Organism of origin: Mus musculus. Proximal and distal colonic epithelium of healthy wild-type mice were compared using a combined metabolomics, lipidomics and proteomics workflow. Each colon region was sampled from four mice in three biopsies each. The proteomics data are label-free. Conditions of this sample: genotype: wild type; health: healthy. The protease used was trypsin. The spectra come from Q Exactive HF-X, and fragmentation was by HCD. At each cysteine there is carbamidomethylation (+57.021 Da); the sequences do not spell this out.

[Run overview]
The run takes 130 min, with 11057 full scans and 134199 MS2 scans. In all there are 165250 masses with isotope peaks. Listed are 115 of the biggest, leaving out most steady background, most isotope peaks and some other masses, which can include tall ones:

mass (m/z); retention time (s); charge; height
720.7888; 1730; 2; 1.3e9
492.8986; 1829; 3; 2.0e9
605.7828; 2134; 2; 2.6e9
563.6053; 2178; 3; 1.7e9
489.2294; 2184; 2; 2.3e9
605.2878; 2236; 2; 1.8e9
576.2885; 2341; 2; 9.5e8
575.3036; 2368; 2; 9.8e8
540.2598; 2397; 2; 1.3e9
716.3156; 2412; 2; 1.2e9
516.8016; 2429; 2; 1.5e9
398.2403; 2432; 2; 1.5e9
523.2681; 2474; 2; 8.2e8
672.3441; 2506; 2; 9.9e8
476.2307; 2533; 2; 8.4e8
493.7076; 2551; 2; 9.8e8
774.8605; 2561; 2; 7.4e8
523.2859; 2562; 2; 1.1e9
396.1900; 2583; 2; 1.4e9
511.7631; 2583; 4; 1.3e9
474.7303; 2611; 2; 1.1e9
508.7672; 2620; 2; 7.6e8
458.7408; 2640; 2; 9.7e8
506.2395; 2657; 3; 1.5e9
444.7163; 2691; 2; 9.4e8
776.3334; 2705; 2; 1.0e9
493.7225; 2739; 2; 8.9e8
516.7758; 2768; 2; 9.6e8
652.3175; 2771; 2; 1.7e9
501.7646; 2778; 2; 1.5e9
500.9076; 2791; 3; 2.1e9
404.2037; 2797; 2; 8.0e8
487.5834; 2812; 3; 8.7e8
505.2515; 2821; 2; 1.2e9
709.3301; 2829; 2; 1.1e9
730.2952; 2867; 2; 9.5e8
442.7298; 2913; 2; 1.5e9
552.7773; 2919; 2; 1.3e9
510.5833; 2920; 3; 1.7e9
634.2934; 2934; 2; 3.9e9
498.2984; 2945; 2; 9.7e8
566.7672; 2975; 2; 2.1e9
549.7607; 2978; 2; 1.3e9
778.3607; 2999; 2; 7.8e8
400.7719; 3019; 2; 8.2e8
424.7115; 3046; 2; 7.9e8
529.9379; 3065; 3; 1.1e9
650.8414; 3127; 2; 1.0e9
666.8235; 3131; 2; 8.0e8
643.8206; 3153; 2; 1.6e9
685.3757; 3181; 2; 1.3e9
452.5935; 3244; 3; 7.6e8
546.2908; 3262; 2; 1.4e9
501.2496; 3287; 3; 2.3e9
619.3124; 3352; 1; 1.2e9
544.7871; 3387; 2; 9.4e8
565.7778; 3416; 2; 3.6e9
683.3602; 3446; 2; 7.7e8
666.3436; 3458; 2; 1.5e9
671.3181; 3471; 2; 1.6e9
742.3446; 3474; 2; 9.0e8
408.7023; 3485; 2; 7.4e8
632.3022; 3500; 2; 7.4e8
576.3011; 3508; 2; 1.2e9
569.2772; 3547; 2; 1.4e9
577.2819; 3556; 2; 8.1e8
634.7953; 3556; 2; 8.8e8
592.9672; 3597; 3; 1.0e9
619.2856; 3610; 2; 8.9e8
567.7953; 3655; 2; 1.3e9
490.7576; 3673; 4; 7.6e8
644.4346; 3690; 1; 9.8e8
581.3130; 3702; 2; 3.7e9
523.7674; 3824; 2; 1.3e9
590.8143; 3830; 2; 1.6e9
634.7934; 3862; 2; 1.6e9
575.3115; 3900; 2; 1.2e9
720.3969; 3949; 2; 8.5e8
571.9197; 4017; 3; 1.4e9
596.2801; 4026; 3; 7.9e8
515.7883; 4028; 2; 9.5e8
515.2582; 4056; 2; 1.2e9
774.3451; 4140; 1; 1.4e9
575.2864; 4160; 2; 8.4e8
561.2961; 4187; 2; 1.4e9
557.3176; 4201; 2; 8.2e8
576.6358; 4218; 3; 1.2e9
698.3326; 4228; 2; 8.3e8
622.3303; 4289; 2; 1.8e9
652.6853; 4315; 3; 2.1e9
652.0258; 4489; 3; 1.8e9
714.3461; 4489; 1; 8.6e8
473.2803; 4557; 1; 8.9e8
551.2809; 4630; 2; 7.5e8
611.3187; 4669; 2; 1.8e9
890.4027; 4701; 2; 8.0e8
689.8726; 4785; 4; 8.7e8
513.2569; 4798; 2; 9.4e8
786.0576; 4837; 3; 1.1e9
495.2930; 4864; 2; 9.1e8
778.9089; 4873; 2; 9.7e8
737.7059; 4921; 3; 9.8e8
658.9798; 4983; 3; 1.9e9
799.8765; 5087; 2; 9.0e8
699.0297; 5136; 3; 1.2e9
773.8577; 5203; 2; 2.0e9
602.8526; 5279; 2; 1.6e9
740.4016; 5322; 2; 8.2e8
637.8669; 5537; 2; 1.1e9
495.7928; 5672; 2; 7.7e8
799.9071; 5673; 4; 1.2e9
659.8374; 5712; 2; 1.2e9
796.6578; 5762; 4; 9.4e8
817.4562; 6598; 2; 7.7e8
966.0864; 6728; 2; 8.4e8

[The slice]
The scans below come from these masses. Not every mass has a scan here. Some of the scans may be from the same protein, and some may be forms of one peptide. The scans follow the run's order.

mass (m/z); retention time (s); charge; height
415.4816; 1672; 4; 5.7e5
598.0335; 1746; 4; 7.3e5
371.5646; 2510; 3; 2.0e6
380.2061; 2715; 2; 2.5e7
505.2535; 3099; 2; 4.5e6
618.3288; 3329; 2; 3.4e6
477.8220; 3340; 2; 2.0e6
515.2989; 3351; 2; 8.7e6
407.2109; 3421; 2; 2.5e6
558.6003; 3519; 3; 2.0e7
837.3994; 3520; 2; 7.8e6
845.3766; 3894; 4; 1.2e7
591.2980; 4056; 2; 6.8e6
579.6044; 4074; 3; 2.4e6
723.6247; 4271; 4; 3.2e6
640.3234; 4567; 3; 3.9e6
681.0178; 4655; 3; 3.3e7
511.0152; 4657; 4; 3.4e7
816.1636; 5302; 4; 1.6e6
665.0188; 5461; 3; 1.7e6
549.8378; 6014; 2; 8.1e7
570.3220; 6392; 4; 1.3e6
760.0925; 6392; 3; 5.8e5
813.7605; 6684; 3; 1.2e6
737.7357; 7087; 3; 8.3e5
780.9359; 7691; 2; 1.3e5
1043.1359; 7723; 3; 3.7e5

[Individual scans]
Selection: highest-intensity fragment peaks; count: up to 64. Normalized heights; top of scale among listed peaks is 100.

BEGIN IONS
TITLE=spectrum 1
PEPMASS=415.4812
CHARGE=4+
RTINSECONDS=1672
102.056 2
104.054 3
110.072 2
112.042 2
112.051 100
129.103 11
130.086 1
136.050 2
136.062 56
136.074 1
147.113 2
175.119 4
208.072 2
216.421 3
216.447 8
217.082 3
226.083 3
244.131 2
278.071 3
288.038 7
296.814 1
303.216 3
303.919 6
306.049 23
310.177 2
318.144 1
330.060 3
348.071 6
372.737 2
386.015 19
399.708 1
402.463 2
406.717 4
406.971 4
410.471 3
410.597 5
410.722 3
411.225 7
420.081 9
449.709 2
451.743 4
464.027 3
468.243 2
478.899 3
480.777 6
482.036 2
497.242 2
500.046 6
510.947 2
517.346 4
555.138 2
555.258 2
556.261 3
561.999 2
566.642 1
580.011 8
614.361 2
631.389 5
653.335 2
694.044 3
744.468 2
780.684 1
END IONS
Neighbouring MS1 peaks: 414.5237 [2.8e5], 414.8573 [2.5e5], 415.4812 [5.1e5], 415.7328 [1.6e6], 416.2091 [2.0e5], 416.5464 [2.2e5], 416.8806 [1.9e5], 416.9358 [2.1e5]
Labelled peaks: 102.06 (imm(E)), 129.10 (b2^2+), 175.12 (y1), 303.22 (y2), 372.74 (y6^2+), 411.23 (parent-17^4+), 449.71 (b8-17^2+), 468.24 (y12^3+), 480.78 (y8^2+), 510.95 (y13^3+), 517.35 (y4), 614.36 (y5-17), 631.39 (y5), 653.34 (y11^2+), 744.47 (y6)
Top candidate: KKPCGQSEINTLKR (0.90)

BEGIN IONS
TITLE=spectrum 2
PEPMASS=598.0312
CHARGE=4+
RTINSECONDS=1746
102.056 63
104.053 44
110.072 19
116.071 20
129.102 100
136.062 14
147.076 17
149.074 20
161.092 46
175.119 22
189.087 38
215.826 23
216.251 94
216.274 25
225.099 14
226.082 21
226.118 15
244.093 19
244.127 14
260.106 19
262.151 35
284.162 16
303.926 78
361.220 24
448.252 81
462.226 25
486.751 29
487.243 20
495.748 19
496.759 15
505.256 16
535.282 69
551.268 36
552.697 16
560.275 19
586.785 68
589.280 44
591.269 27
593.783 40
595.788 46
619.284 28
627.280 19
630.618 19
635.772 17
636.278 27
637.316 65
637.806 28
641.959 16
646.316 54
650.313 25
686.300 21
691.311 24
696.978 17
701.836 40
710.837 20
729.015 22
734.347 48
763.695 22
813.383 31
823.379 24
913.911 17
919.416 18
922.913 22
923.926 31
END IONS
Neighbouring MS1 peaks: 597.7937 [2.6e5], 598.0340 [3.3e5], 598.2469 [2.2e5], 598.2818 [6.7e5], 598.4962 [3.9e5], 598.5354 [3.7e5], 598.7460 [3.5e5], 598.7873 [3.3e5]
Labelled peaks: 102.06 (imm(E)), 110.07 (imm(H)), 161.09 (a2), 175.12 (y1), 189.09 (b2), 262.15 (y2), 284.16 (b3-18), 361.22 (y3), 448.25 (y4), 505.26 (b9^2+), 535.28 (y5), 593.78 (parent-17^4+), 650.31 (y6), 734.35 (y19^3+), 813.38 (b14^2+), 913.91 (y16-18^2+), 919.42 (b16-17^2+), 922.91 (y16^2+)
Top candidate: TSLDKPTEHTKEEENDSSVSR (0.99)

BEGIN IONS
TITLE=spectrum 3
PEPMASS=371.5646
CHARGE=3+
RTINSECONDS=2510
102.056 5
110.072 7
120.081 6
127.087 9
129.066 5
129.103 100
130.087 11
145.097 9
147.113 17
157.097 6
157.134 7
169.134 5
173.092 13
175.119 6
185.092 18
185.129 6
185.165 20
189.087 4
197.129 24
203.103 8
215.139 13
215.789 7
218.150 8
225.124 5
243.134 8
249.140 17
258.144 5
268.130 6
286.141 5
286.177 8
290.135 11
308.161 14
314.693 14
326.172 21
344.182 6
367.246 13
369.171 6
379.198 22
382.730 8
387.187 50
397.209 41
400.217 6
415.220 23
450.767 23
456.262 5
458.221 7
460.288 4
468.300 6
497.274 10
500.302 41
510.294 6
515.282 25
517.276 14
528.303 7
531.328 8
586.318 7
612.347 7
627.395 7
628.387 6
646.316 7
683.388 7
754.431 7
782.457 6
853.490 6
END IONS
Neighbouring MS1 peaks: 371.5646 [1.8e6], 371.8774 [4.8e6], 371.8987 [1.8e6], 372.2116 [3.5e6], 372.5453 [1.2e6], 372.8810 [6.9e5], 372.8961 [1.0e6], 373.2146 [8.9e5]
Labelled peaks: 102.06 (imm(E)), 129.10 (y1-18), 130.09 (y1-17), 145.10 (y3^2+), 147.11 (y1), 185.17 (a2), 218.15 (y2), 450.77 (y8^2+), 500.30 (y9^2+)
Top candidate: IVNRLEVAAK (0.99)

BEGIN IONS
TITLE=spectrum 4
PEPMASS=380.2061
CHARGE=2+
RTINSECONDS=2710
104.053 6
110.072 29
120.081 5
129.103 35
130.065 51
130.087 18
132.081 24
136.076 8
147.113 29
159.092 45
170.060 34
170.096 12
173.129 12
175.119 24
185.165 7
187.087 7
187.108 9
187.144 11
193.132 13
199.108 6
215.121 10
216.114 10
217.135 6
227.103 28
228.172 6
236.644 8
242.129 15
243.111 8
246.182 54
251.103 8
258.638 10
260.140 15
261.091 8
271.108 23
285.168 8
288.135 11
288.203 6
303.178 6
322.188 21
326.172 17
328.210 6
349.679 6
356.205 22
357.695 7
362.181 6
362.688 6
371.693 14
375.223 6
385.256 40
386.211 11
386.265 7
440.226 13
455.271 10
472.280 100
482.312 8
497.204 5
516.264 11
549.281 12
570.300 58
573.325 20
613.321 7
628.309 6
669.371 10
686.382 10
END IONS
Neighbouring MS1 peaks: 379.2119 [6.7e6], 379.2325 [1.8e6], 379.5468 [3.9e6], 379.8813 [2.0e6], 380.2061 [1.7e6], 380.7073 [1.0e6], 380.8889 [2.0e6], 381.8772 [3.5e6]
Labelled peaks: no ion series assigned
Top candidate: no confident match

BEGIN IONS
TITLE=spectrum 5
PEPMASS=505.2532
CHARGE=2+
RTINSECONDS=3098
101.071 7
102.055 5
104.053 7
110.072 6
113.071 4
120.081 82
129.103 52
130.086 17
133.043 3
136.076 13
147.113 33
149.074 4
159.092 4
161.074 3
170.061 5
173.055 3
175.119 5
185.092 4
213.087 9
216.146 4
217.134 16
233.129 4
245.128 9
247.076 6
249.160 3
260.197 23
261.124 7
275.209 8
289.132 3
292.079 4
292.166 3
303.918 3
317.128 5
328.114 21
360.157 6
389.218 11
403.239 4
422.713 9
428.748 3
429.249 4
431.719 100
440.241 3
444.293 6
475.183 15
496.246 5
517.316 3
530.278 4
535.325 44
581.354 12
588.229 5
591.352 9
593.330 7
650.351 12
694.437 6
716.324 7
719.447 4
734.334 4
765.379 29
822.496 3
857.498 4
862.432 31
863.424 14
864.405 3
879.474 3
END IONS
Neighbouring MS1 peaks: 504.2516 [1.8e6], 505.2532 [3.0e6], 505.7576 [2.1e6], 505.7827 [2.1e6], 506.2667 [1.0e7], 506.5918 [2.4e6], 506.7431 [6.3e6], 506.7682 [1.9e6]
Labelled peaks: 120.08 (imm(F)), 129.10 (y1-18), 130.09 (y1-17), 136.08 (imm(Y)), 147.11 (y1), 185.09 (PD-28 internal), 213.09 (PD internal), 217.13 (a2), 233.13 (PY-28 internal), 245.13 (b2), 261.12 (PY internal), 275.21 (y2), 292.17 (YK internal), 328.11 (PDD internal), 360.16 (b3), 389.22 (PYK internal), 422.71 (y7-18^2+), 431.72 (y7^2+), 475.18 (b4), 496.25 (parent-18^2+), 517.32 (y4-18), 535.33 (y4), 588.23 (PDDPY internal), 650.35 (y5), 716.32 (PDDPYK internal), 765.38 (y6), 862.43 (y7)
Top candidate: FPDDPYKK (0.99)

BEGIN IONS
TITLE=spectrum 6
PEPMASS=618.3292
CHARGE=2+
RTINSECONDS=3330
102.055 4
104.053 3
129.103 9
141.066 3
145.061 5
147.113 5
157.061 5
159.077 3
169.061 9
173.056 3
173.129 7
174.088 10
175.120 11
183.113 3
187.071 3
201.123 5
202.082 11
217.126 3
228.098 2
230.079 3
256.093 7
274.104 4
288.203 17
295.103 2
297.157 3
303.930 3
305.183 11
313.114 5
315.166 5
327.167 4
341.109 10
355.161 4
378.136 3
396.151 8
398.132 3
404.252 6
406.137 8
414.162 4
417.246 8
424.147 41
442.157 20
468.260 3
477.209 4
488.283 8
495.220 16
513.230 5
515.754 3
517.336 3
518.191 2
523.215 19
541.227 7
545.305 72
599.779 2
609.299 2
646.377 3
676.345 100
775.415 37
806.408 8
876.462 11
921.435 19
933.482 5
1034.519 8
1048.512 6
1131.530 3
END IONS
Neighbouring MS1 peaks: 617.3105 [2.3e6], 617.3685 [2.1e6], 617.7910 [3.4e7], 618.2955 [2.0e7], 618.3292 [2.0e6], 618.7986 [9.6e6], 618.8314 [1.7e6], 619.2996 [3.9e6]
Labelled peaks: 104.05 (imm(M)), 129.10 (y1-18), 147.11 (y1), 183.11 (b2-17)
Top candidate: KAVSDMLIACK (0.55); alternatively TVIDM[+15.9949]NGIEVK isolated at M+1 (0.05)
Probable co-eluting peptide: NSLDCEIVSAK/2 at m/z 618.30, with 202.08 (b2), 305.18 (y3), 315.17 (b3), 404.25 (y4), 517.34 (y5), 646.38 (y6), 806.41 (y7), 921.44 (y8), 1034.52 (y9)

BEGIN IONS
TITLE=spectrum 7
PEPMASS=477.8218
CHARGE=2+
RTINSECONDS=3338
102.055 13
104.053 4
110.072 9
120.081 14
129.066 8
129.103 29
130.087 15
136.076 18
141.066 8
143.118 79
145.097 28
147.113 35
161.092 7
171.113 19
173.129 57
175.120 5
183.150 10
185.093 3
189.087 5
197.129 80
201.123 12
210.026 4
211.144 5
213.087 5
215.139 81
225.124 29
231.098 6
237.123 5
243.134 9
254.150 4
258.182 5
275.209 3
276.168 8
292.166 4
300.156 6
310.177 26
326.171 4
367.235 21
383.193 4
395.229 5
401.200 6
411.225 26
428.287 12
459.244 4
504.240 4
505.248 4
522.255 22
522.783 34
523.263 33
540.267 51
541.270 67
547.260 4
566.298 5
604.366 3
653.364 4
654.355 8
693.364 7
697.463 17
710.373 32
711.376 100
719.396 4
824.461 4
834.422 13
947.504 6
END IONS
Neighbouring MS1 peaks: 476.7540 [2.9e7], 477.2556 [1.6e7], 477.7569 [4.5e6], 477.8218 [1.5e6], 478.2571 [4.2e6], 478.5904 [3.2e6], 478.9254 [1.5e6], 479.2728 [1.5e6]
Labelled peaks: 129.10 (y1-18), 130.09 (y1-17), 147.11 (y1), 197.13 (b2), 254.15 (b3), 258.18 (y2-17), 275.21 (y2), 367.24 (b4), 428.29 (y8^2+)
Top candidate: VPGLVTLKK (0.80)
Probable co-eluting peptide: ELGLETYK/2 at m/z 476.75, with 243.13 (b2), 300.16 (b3), 310.18 (y2), 411.23 (y3), 540.27 (y4), 710.37 (y6)

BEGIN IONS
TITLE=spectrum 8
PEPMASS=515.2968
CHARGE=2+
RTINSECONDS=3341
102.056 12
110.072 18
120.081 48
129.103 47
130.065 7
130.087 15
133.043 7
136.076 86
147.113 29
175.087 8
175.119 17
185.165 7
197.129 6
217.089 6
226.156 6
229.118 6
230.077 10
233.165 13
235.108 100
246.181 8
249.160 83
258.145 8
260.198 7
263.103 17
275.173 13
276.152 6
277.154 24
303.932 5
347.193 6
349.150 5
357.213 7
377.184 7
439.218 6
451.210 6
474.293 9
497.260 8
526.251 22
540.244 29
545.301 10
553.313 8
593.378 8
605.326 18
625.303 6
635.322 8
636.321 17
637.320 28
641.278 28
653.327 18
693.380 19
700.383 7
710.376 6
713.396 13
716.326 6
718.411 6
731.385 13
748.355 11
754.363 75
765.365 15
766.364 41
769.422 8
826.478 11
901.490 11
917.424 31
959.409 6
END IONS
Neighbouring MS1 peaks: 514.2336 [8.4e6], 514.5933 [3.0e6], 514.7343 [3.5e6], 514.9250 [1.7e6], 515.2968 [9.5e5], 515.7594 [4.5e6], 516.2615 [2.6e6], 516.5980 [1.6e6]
Labelled peaks: 102.06 (imm(E)), 175.12 (y1), 545.30 (y5), 710.38 (b6-17), 731.39 (y6), 901.49 (y8)
Top candidate: KGIWLEAGR (0.90)

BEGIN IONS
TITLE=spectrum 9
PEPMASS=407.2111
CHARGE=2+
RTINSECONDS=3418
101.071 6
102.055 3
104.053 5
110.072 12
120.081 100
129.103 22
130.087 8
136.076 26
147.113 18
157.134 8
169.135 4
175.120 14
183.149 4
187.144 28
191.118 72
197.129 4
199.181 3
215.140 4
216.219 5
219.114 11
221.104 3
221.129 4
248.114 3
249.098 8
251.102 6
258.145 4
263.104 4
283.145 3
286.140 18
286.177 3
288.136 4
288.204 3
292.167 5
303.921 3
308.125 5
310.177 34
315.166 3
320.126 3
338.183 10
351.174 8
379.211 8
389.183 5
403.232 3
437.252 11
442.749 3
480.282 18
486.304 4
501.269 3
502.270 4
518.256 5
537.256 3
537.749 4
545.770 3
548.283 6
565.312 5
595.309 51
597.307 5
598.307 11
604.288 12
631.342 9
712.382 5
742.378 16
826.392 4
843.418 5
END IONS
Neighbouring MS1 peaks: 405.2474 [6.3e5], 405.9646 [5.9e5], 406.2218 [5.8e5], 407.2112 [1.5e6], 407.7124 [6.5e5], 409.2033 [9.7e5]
Labelled peaks: 120.08 (imm(F)), 129.10 (y1-18), 130.09 (y1-17), 136.08 (imm(Y)), 147.11 (y1), 191.12 (a2), 219.11 (b2), 263.10 (FD internal), 286.14 (DGL internal), 292.17 (y2-18), 310.18 (y2), 320.13 (FDG internal), 480.28 (y4), 595.31 (y5), 742.38 (y6)
Top candidate: AFDGLYK (0.99)
Probable co-eluting peptide: LQHMFQVYR/3 at m/z 407.88, with 175.12 (y1), 338.18 (y2), 379.21 (b3), 437.25 (y3), 565.31 (y4), 712.38 (y5), 843.42 (y6)

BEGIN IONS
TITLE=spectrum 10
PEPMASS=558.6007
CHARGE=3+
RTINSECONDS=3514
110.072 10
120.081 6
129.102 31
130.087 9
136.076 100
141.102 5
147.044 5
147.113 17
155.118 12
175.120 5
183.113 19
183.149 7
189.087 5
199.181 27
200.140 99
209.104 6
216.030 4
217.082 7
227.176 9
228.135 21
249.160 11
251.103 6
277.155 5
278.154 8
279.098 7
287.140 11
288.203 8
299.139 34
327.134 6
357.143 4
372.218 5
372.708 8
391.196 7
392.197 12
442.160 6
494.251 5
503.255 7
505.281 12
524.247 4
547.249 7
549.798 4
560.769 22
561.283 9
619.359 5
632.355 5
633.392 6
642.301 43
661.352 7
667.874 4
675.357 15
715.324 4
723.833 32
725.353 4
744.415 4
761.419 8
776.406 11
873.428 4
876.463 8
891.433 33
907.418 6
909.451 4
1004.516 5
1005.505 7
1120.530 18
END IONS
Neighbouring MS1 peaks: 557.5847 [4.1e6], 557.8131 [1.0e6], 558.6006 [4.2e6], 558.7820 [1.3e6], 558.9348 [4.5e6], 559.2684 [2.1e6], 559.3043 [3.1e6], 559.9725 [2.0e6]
Labelled peaks: 129.10 (y1-18), 130.09 (y1-17), 136.08 (imm(Y)), 147.11 (y1), 200.14 (a2), 228.14 (b2), 249.16 (LY-28 internal), 251.10 (YD-28 internal), 277.16 (LY internal), 278.15 (y2), 279.10 (YD internal), 299.14 (YY-28 internal), 327.13 (YY internal), 372.71 (y6-17^2+), 391.20 (b3), 392.20 (y3), 442.16 (YYD internal), 494.25 (y8-18^2+), 503.26 (y8^2+), 505.28 (y4), 560.77 (y9^2+), 642.30 (y10^2+), 715.32 (y11-17^2+), 723.83 (y11^2+), 744.42 (y6-17), 876.46 (y7), 1005.51 (y8), 1120.53 (y9)
Top candidate: NLYYDEDQKLNMK (0.99)
Probable co-eluting peptide: IIDTPQFQR/2 at m/z 559.31, with 175.12 (y1), 227.18 (b2), 675.36 (y5), 776.41 (y6), 891.43 (y7), 1004.52 (y8)

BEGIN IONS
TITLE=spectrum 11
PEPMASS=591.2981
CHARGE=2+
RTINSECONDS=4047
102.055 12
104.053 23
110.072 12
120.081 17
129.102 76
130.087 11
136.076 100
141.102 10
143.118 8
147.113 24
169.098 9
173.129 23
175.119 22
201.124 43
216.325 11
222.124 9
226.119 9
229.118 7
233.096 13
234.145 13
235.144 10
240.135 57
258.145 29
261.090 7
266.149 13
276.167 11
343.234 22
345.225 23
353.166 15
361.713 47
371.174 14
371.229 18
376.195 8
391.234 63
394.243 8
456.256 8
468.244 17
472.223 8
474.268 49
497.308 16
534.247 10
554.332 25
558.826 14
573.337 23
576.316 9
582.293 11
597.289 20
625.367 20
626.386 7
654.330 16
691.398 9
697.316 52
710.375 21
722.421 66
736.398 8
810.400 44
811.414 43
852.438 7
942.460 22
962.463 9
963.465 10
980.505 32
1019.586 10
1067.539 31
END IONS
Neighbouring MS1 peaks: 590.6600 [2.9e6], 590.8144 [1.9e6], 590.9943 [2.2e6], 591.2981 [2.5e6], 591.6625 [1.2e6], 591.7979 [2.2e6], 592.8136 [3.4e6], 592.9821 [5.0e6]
Labelled peaks: 102.06 (imm(E)), 104.05 (imm(M)), 120.08 (imm(F)), 129.10 (y1-18), 130.09 (y1-17), 147.11 (y1), 222.12 (b2-18), 234.15 (y2), 240.14 (b2), 353.17 (b3-18), 371.17 (b3), 468.24 (y4), 472.22 (b4), 582.29 (parent-18^2+), 597.29 (y5), 697.32 (b6-17), 710.38 (y6), 811.41 (y7), 942.46 (y8)
Top candidate: [-17.0265]-QKMTLESFSK (0.99)
Probable co-eluting peptide: ISGLIYEETR/2 at m/z 590.81, with 175.12 (y1), 201.12 (b2), 258.15 (b3), 276.17 (y2), 371.23 (b4), 810.40 (y6), 980.51 (y8), 1067.54 (y9)

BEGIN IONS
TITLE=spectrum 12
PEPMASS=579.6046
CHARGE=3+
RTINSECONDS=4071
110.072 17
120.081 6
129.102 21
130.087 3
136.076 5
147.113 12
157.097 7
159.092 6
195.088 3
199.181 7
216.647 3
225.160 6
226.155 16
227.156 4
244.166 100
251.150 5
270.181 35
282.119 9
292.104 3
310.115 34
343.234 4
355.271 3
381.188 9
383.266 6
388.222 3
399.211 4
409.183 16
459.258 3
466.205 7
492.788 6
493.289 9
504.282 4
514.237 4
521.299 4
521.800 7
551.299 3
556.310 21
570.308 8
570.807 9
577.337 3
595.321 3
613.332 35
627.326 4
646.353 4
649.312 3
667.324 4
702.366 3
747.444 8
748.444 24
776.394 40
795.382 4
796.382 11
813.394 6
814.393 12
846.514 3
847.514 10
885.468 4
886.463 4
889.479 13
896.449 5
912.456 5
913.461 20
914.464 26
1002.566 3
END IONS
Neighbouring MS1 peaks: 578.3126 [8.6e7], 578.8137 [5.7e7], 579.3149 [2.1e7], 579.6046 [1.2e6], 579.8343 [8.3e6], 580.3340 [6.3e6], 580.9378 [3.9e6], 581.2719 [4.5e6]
Labelled peaks: 110.07 (imm(H)), 159.09 (imm(W)), 251.15 (b2), 399.21 (y3), 514.24 (y4), 627.33 (y5), 796.38 (y6-17), 813.39 (y6)
Top candidate: LHTDDDLNWLDHSR (0.90)

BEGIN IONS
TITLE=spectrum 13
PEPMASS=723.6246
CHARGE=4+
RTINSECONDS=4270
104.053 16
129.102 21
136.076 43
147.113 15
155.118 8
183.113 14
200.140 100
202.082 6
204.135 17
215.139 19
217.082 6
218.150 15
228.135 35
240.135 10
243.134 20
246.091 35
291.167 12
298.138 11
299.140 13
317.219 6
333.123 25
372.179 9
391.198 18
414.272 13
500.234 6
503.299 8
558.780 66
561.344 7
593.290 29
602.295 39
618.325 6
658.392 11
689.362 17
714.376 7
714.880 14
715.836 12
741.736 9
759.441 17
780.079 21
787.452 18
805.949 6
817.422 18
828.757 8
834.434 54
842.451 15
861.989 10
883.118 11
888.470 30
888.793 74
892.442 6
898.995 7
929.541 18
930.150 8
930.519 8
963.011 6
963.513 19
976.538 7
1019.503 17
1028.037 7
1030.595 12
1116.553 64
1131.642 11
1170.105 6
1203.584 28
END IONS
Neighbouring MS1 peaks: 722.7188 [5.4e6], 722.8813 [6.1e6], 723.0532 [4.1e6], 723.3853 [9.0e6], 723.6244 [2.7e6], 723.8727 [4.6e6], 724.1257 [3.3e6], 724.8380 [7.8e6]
Relative to scan 10, this peptide measures about 1217.69 Da heavier. Shared peaks include that scan's b2, b3 and y1.
Labelled peaks: 104.05 (imm(M)), 129.10 (y1-18), 136.08 (imm(Y)), 147.11 (y1), 200.14 (a2), 204.14 (y2), 228.14 (b2), 317.22 (y3), 391.20 (b3), 414.27 (y4), 561.34 (y10^2+), 741.74 (y19^3+), 780.08 (y20^3+), 834.43 (y21^3+), 861.99 (y15^2+), 888.79 (y22^3+)
Top candidate: NLYYDEDQKLNMKDNVRPLQPLGK (0.90)
Probable co-eluting peptide: DTVTTGLTGAVNVAK/2 at m/z 723.89, with 217.08 (b2), 218.15 (y2), 658.39 (y7), 759.44 (y8), 929.54 (y10), 1030.60 (y11), 1131.64 (y12)

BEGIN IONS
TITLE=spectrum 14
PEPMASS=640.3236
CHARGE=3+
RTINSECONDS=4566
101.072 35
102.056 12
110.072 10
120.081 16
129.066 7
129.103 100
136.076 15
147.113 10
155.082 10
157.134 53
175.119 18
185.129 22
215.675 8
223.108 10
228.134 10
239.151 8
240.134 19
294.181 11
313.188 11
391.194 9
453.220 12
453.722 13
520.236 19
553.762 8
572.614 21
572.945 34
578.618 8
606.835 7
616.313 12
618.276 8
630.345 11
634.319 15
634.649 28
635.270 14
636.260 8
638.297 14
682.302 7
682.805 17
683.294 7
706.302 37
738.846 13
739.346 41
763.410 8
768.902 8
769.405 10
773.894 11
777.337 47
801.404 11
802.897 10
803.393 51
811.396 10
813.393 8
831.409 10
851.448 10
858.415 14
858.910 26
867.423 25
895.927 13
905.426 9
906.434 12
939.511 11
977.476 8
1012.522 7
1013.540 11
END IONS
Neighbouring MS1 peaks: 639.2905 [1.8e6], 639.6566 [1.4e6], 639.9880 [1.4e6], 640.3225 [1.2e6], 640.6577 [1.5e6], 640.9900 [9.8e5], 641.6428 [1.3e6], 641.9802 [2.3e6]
Labelled peaks: 102.06 (imm(E)), 120.08 (imm(F)), 129.10 (y1-18), 147.11 (y1), 240.13 (b2-18), 294.18 (y2), 520.24 (y4-17), 616.31 (y10-17^2+), 634.32 (parent-18^3+), 634.65 (parent-17^3+), 773.89 (y13^2+), 813.39 (b14^2+), 831.41 (y14^2+), 895.93 (y15^2+)
Top candidate: KEDSPNLREALENEFK (0.90)

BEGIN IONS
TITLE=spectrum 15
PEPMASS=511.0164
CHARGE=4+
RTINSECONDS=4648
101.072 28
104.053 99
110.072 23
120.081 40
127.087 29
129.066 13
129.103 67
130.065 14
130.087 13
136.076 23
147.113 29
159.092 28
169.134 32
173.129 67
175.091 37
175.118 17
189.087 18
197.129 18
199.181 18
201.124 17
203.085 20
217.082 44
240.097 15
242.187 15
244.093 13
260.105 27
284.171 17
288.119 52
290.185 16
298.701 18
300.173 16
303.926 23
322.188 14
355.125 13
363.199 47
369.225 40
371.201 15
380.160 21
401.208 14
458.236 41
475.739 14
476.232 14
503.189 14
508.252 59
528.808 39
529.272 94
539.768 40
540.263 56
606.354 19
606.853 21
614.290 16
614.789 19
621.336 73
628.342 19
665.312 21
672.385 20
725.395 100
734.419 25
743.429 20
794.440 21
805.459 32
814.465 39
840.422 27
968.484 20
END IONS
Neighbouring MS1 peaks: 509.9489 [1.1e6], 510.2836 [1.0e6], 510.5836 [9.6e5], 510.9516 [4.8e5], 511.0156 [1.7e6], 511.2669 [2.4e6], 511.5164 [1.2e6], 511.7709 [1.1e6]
Labelled peaks: 101.07 (imm(Q)), 104.05 (imm(M)), 110.07 (imm(H)), 129.10 (y1-18), 130.09 (y1-17), 147.11 (y1), 159.09 (imm(W)), 169.13 (b3-18^2+), 175.09 (MA-28 internal), 197.13 (PV internal), 203.09 (MA internal), 242.19 (b2), 244.09 (QD internal), 260.11 (MQ internal), 284.17 (y2), 300.17 (LW internal), 363.20 (y7^2+), 371.20 (y3), 458.24 (y4), 475.74 (y9-18^2+), 476.23 (y9-17^2+), 503.19 (MQQD internal), 529.27 (y5), 539.77 (y10-18^2+), 540.26 (y10-17^2+), 614.29 (y11^2+), 614.79 (y11^2+ iso1), 628.34 (y6), 672.39 (b5), 725.40 (y7), 743.43 (b6), 814.47 (b7), 840.42 (y8), 968.48 (y9)
Top candidate: LKLWMAAMQQDPVASSHK (0.99)

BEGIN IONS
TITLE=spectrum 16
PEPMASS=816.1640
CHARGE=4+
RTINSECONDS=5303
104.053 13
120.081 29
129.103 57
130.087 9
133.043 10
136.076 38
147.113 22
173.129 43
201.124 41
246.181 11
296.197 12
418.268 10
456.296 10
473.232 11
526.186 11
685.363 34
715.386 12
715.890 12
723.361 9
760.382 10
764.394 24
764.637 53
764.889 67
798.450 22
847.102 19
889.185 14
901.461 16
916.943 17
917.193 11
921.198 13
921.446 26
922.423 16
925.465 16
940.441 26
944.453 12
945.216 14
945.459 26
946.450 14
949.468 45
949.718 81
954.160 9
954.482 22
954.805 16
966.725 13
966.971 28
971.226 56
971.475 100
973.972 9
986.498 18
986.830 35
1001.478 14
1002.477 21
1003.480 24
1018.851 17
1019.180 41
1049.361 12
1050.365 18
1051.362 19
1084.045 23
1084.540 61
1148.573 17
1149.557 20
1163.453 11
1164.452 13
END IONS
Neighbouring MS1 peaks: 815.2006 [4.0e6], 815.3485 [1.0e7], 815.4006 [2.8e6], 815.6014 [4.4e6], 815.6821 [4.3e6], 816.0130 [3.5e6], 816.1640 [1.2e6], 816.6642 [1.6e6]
Labelled peaks: 104.05 (imm(M)), 133.04 (imm(C(cam))), 456.30 (y4), 685.36 (y7), 764.39 (y16^2+), 798.45 (y8), 1003.48 (b17^2+)
Top candidate: QQWPIKNNQHTVEMTLGGGACIIGGDLPAR (0.55)

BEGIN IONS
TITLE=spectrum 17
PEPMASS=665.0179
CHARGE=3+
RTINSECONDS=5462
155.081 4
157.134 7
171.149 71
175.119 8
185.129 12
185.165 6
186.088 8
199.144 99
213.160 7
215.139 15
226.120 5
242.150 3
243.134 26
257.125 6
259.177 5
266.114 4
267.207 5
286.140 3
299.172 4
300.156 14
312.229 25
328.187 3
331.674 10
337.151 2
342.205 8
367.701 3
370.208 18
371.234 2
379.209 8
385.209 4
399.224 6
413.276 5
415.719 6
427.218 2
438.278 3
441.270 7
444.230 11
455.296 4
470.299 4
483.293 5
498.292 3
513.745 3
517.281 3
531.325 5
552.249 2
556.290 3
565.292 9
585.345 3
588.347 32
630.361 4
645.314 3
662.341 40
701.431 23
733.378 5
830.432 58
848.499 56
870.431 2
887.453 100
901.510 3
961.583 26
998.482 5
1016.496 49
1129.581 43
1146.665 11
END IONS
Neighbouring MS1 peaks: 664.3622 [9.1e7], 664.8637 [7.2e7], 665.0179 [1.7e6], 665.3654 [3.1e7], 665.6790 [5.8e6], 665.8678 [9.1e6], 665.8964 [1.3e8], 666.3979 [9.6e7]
Labelled peaks: no ion series assigned
Top candidate: no reliable match

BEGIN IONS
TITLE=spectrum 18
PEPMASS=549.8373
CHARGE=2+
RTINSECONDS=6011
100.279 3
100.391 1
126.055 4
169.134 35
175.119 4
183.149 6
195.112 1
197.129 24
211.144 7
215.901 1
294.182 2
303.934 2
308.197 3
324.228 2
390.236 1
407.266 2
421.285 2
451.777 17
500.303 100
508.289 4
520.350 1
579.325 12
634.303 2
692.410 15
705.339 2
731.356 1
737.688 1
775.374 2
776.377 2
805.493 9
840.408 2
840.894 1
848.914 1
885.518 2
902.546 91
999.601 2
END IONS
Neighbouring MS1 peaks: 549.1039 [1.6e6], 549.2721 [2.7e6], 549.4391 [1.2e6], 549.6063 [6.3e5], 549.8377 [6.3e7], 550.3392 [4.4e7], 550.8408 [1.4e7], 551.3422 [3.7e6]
Labelled peaks: 169.13 (a2), 175.12 (y1), 183.15 (PL-28 internal), 195.11 (PP internal), 197.13 (b2), 211.14 (PL internal), 294.18 (b3), 308.20 (PPL internal), 324.23 (PLI internal), 407.27 (b4), 451.78 (y8^2+), 500.30 (y9^2+), 508.29 (y4), 520.35 (b5), 579.33 (y5), 692.41 (y6), 805.49 (y7), 885.52 (y8-17), 902.55 (y8), 999.60 (y9)
Top candidate: VPPLIASFVR (0.99)

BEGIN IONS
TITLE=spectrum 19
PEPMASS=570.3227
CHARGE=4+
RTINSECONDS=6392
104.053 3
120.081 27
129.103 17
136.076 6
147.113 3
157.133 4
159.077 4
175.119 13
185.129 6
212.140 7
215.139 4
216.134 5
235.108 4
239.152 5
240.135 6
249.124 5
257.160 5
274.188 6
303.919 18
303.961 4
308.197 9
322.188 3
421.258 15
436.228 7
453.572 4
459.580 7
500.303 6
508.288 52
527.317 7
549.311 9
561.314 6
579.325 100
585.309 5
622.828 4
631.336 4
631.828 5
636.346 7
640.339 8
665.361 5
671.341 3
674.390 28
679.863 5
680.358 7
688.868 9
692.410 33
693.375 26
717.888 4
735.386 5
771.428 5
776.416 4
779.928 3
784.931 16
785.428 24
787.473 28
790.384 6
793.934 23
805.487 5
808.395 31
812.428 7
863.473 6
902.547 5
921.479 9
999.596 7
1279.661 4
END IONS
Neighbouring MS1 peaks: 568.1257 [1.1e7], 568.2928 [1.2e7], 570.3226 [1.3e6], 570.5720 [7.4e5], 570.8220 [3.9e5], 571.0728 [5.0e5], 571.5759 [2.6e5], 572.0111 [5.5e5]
Compared with scan 18, the neutral mass is about 1179.60 Da heavier. Recurring here: that scan's y1, y4, y5, y6, y7, y8, y9 and y9^2+.
Labelled peaks: 104.05 (imm(M)), 120.08 (imm(F)), 157.13 (IA-28 internal), 159.08 (AS internal), 175.12 (y1), 185.13 (IA internal), 215.14 (TL internal), 216.13 (SK internal), 235.11 (SF internal), 239.15 (b2-18), 240.14 (b2-17), 257.16 (b2), 274.19 (y2), 308.20 (PPL internal), 421.26 (y3), 459.58 (b12^3+), 500.30 (y9^2+), 508.29 (y4), 561.31 (y5-18), 579.33 (y5), 585.31 (b5-17), 631.34 (b11-18^2+), 631.83 (b11-17^2+), 640.34 (b11^2+), 679.86 (b12-18^2+), 680.36 (b12-17^2+), 688.87 (b12^2+), 692.41 (y6), 784.93 (b14-18^2+), 785.43 (b14-17^2+), 793.93 (b14^2+), 805.49 (y7), 902.55 (y8), 999.60 (y9), 1279.66 (b11)
Top candidate: QKMTLESFSKVPPLIASFVR (0.99)

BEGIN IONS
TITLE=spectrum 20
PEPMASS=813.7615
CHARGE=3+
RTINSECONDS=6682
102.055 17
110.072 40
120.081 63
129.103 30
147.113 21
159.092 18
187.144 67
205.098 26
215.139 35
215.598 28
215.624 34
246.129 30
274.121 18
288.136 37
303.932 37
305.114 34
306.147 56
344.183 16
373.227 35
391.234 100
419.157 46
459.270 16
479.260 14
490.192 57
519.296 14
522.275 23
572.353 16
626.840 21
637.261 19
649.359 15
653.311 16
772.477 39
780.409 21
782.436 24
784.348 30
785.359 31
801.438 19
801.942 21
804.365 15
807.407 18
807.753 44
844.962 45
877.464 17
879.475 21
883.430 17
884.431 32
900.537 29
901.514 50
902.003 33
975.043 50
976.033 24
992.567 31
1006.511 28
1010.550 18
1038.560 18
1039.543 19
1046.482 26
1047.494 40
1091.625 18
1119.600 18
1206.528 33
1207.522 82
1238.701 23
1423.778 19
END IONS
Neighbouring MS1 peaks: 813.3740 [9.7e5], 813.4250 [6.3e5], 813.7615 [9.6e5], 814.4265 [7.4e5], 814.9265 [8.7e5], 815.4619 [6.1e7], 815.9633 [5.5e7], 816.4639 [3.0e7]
Labelled peaks: no ion series assigned
Top candidate: unassigned
Some peaks fit a peptide that may have been co-isolated: FGTICYVMMMPFK/2 at m/z 812.87, with 147.11 (y1), 205.10 (b2), 306.15 (b3), 391.23 (y3), 522.28 (y4), 653.31 (y5), 1046.48 (y8)

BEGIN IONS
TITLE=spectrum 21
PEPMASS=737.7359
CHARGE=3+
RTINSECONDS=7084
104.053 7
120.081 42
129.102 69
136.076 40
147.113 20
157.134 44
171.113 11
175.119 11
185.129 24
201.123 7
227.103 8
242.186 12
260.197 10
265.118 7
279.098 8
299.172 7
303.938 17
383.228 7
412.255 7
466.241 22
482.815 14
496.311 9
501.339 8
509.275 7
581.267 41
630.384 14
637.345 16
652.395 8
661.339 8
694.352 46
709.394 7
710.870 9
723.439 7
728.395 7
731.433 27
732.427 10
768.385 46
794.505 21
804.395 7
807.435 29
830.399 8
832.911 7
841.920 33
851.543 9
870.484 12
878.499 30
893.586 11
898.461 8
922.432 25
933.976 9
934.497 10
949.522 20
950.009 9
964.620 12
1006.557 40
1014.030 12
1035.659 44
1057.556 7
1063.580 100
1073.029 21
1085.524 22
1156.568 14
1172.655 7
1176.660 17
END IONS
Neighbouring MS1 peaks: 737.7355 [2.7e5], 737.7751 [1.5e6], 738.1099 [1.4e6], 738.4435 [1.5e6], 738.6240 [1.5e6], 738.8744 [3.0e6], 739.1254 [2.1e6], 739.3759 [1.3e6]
Labelled peaks: 120.08 (imm(F)), 129.10 (y1-18), 136.08 (imm(Y)), 147.11 (y1), 157.13 (a2), 185.13 (b2), 509.28 (y4), 709.39 (y6), 728.40 (b7), 934.50 (y8-17), 949.52 (y16^2+), 1014.03 (y17^2+)
Top candidate: ALEATIEYIKQELTVFQSK (0.90)
Probable co-eluting peptide: IKPTALIGVAAIGGAFTEQILK/3 at m/z 737.78, with 242.19 (b2), 260.20 (y2), 501.34 (y4), 630.38 (y5), 731.43 (y6), 878.50 (y7), 893.59 (b9), 964.62 (b10), 1006.56 (y9), 1035.66 (b11), 1063.58 (y10)

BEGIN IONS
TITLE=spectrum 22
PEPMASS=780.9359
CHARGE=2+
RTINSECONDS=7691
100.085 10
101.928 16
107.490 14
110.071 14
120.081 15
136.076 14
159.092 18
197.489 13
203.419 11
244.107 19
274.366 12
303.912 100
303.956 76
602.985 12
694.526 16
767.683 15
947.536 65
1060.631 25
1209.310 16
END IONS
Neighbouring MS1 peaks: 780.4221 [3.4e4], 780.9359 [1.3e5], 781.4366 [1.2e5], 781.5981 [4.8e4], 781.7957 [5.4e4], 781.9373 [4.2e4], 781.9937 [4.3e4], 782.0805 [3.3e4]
Labelled peaks: 947.54 (y9), 1060.63 (y10)
Top candidate: DVDVALKSIGEASKK isolated at M+1 (0.60)

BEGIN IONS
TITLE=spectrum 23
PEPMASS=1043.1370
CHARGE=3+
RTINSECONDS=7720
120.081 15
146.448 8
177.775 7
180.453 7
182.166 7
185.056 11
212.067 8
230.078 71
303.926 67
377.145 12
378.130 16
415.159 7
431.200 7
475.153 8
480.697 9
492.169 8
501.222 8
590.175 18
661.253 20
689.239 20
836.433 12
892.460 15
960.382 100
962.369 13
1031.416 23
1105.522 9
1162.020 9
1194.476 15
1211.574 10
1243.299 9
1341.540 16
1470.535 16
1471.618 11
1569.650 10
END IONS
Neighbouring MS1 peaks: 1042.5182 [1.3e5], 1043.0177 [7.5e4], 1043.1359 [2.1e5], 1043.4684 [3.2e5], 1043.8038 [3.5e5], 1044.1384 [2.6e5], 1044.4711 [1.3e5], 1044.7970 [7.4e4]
Labelled peaks: 120.08 (imm(F)), 212.07 (b2-18), 230.08 (b2), 377.15 (b3), 378.13 (FDD internal), 415.16 (NNAD internal), 475.15 (b4-17), 480.70 (y7^2+), 492.17 (b4), 501.22 (y4), 590.18 (b5-17), 661.25 (y5), 689.24 (b6-17), 960.38 (y7), 1031.42 (y8), 1162.02 (y19^2+), 1194.48 (y9), 1211.57 (y20^2+), 1341.54 (y10), 1569.65 (y12)
Top candidate: DNFDDVVNNADIILVEFYAP[+15.9949]WCGHCK (0.35); alternatively DNFDDVVNNADIILVEFYAPW[+15.9949]CGHCK (0.05)

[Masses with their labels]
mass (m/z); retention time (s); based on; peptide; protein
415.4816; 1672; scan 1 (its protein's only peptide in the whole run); KKPCGQSEINTLKR; Pstpip2 (rests on one peptide)
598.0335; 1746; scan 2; TSLDKPTEHTKEEENDSSVSR; Senp7
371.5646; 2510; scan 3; IVNRLEVAAK; Tln2
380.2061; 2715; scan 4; no label; -
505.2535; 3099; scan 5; FPDDPYKK; Gsto1
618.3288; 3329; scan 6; KAVSDMLIACK (uncertain); Tln2, if the peptide is right
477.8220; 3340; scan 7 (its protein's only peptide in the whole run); VPGLVTLKK (uncertain); Tasor, if the peptide is right (rests on one peptide)
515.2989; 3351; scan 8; KGIWLEAGR; Tln2
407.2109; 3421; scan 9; AFDGLYK; Sema4b
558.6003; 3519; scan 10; NLYYDEDQKLNMK; Ca4
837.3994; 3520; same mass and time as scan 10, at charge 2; NLYYDEDQKLNMK; Ca4
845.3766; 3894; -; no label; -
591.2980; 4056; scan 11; [-17.0265]-QKMTLESFSK; Gsto1
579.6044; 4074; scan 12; LHTDDDLNWLDHSR; Tln2
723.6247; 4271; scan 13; NLYYDEDQKLNMKDNVRPLQPLGK; Ca4
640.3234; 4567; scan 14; KEDSPNLREALENEFK; Gsto1
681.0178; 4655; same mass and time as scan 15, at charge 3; LKLWMAAMQQDPVASSHK; Gsto1
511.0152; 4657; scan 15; LKLWMAAMQQDPVASSHK; Gsto1
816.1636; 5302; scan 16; QQWPIKNNQHTVEMTLGGGACIIGGDLPAR (uncertain); Ca4, if the peptide is right
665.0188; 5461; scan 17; no label; -
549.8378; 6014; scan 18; VPPLIASFVR; Gsto1
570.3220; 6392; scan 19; QKMTLESFSKVPPLIASFVR; Gsto1
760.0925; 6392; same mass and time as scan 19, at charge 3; QKMTLESFSKVPPLIASFVR; Gsto1
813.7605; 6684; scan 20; no label; -
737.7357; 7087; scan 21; ALEATIEYIKQELTVFQSK; Tln2
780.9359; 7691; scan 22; DVDVALKSIGEASKK isolated at M+1 (uncertain); Tln2, if the peptide is right
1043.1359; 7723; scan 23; DNFDDVVNNADIILVEFYAP[+15.9949]WCGHCK (only a guess); Pdia4, if the peptide is right

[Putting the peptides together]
- Scans 3, 8, 12 and 21: 4 peptides of Talin-2 (Tln2, Q71LX4). These scans cover residues 60-68, 167-180, 917-926 and 2057-2075 of its 2375 residues. Scans 6 and 22 may belong here too.
- Scans 5, 11, 14, 15, 18 and 19: 6 peptides of Glutathione S-transferase omega-1 (Gsto1, O09131). These scans cover residues 103-110, 113-132, 136-151 and 198-215 of its 240 residues.
- Scans 10 and 13: 2 peptides of Carbonic anhydrase 4 (Ca4, Q64444). These scans cover residues 248-271 of its 305 residues. Scan 16 may belong here too.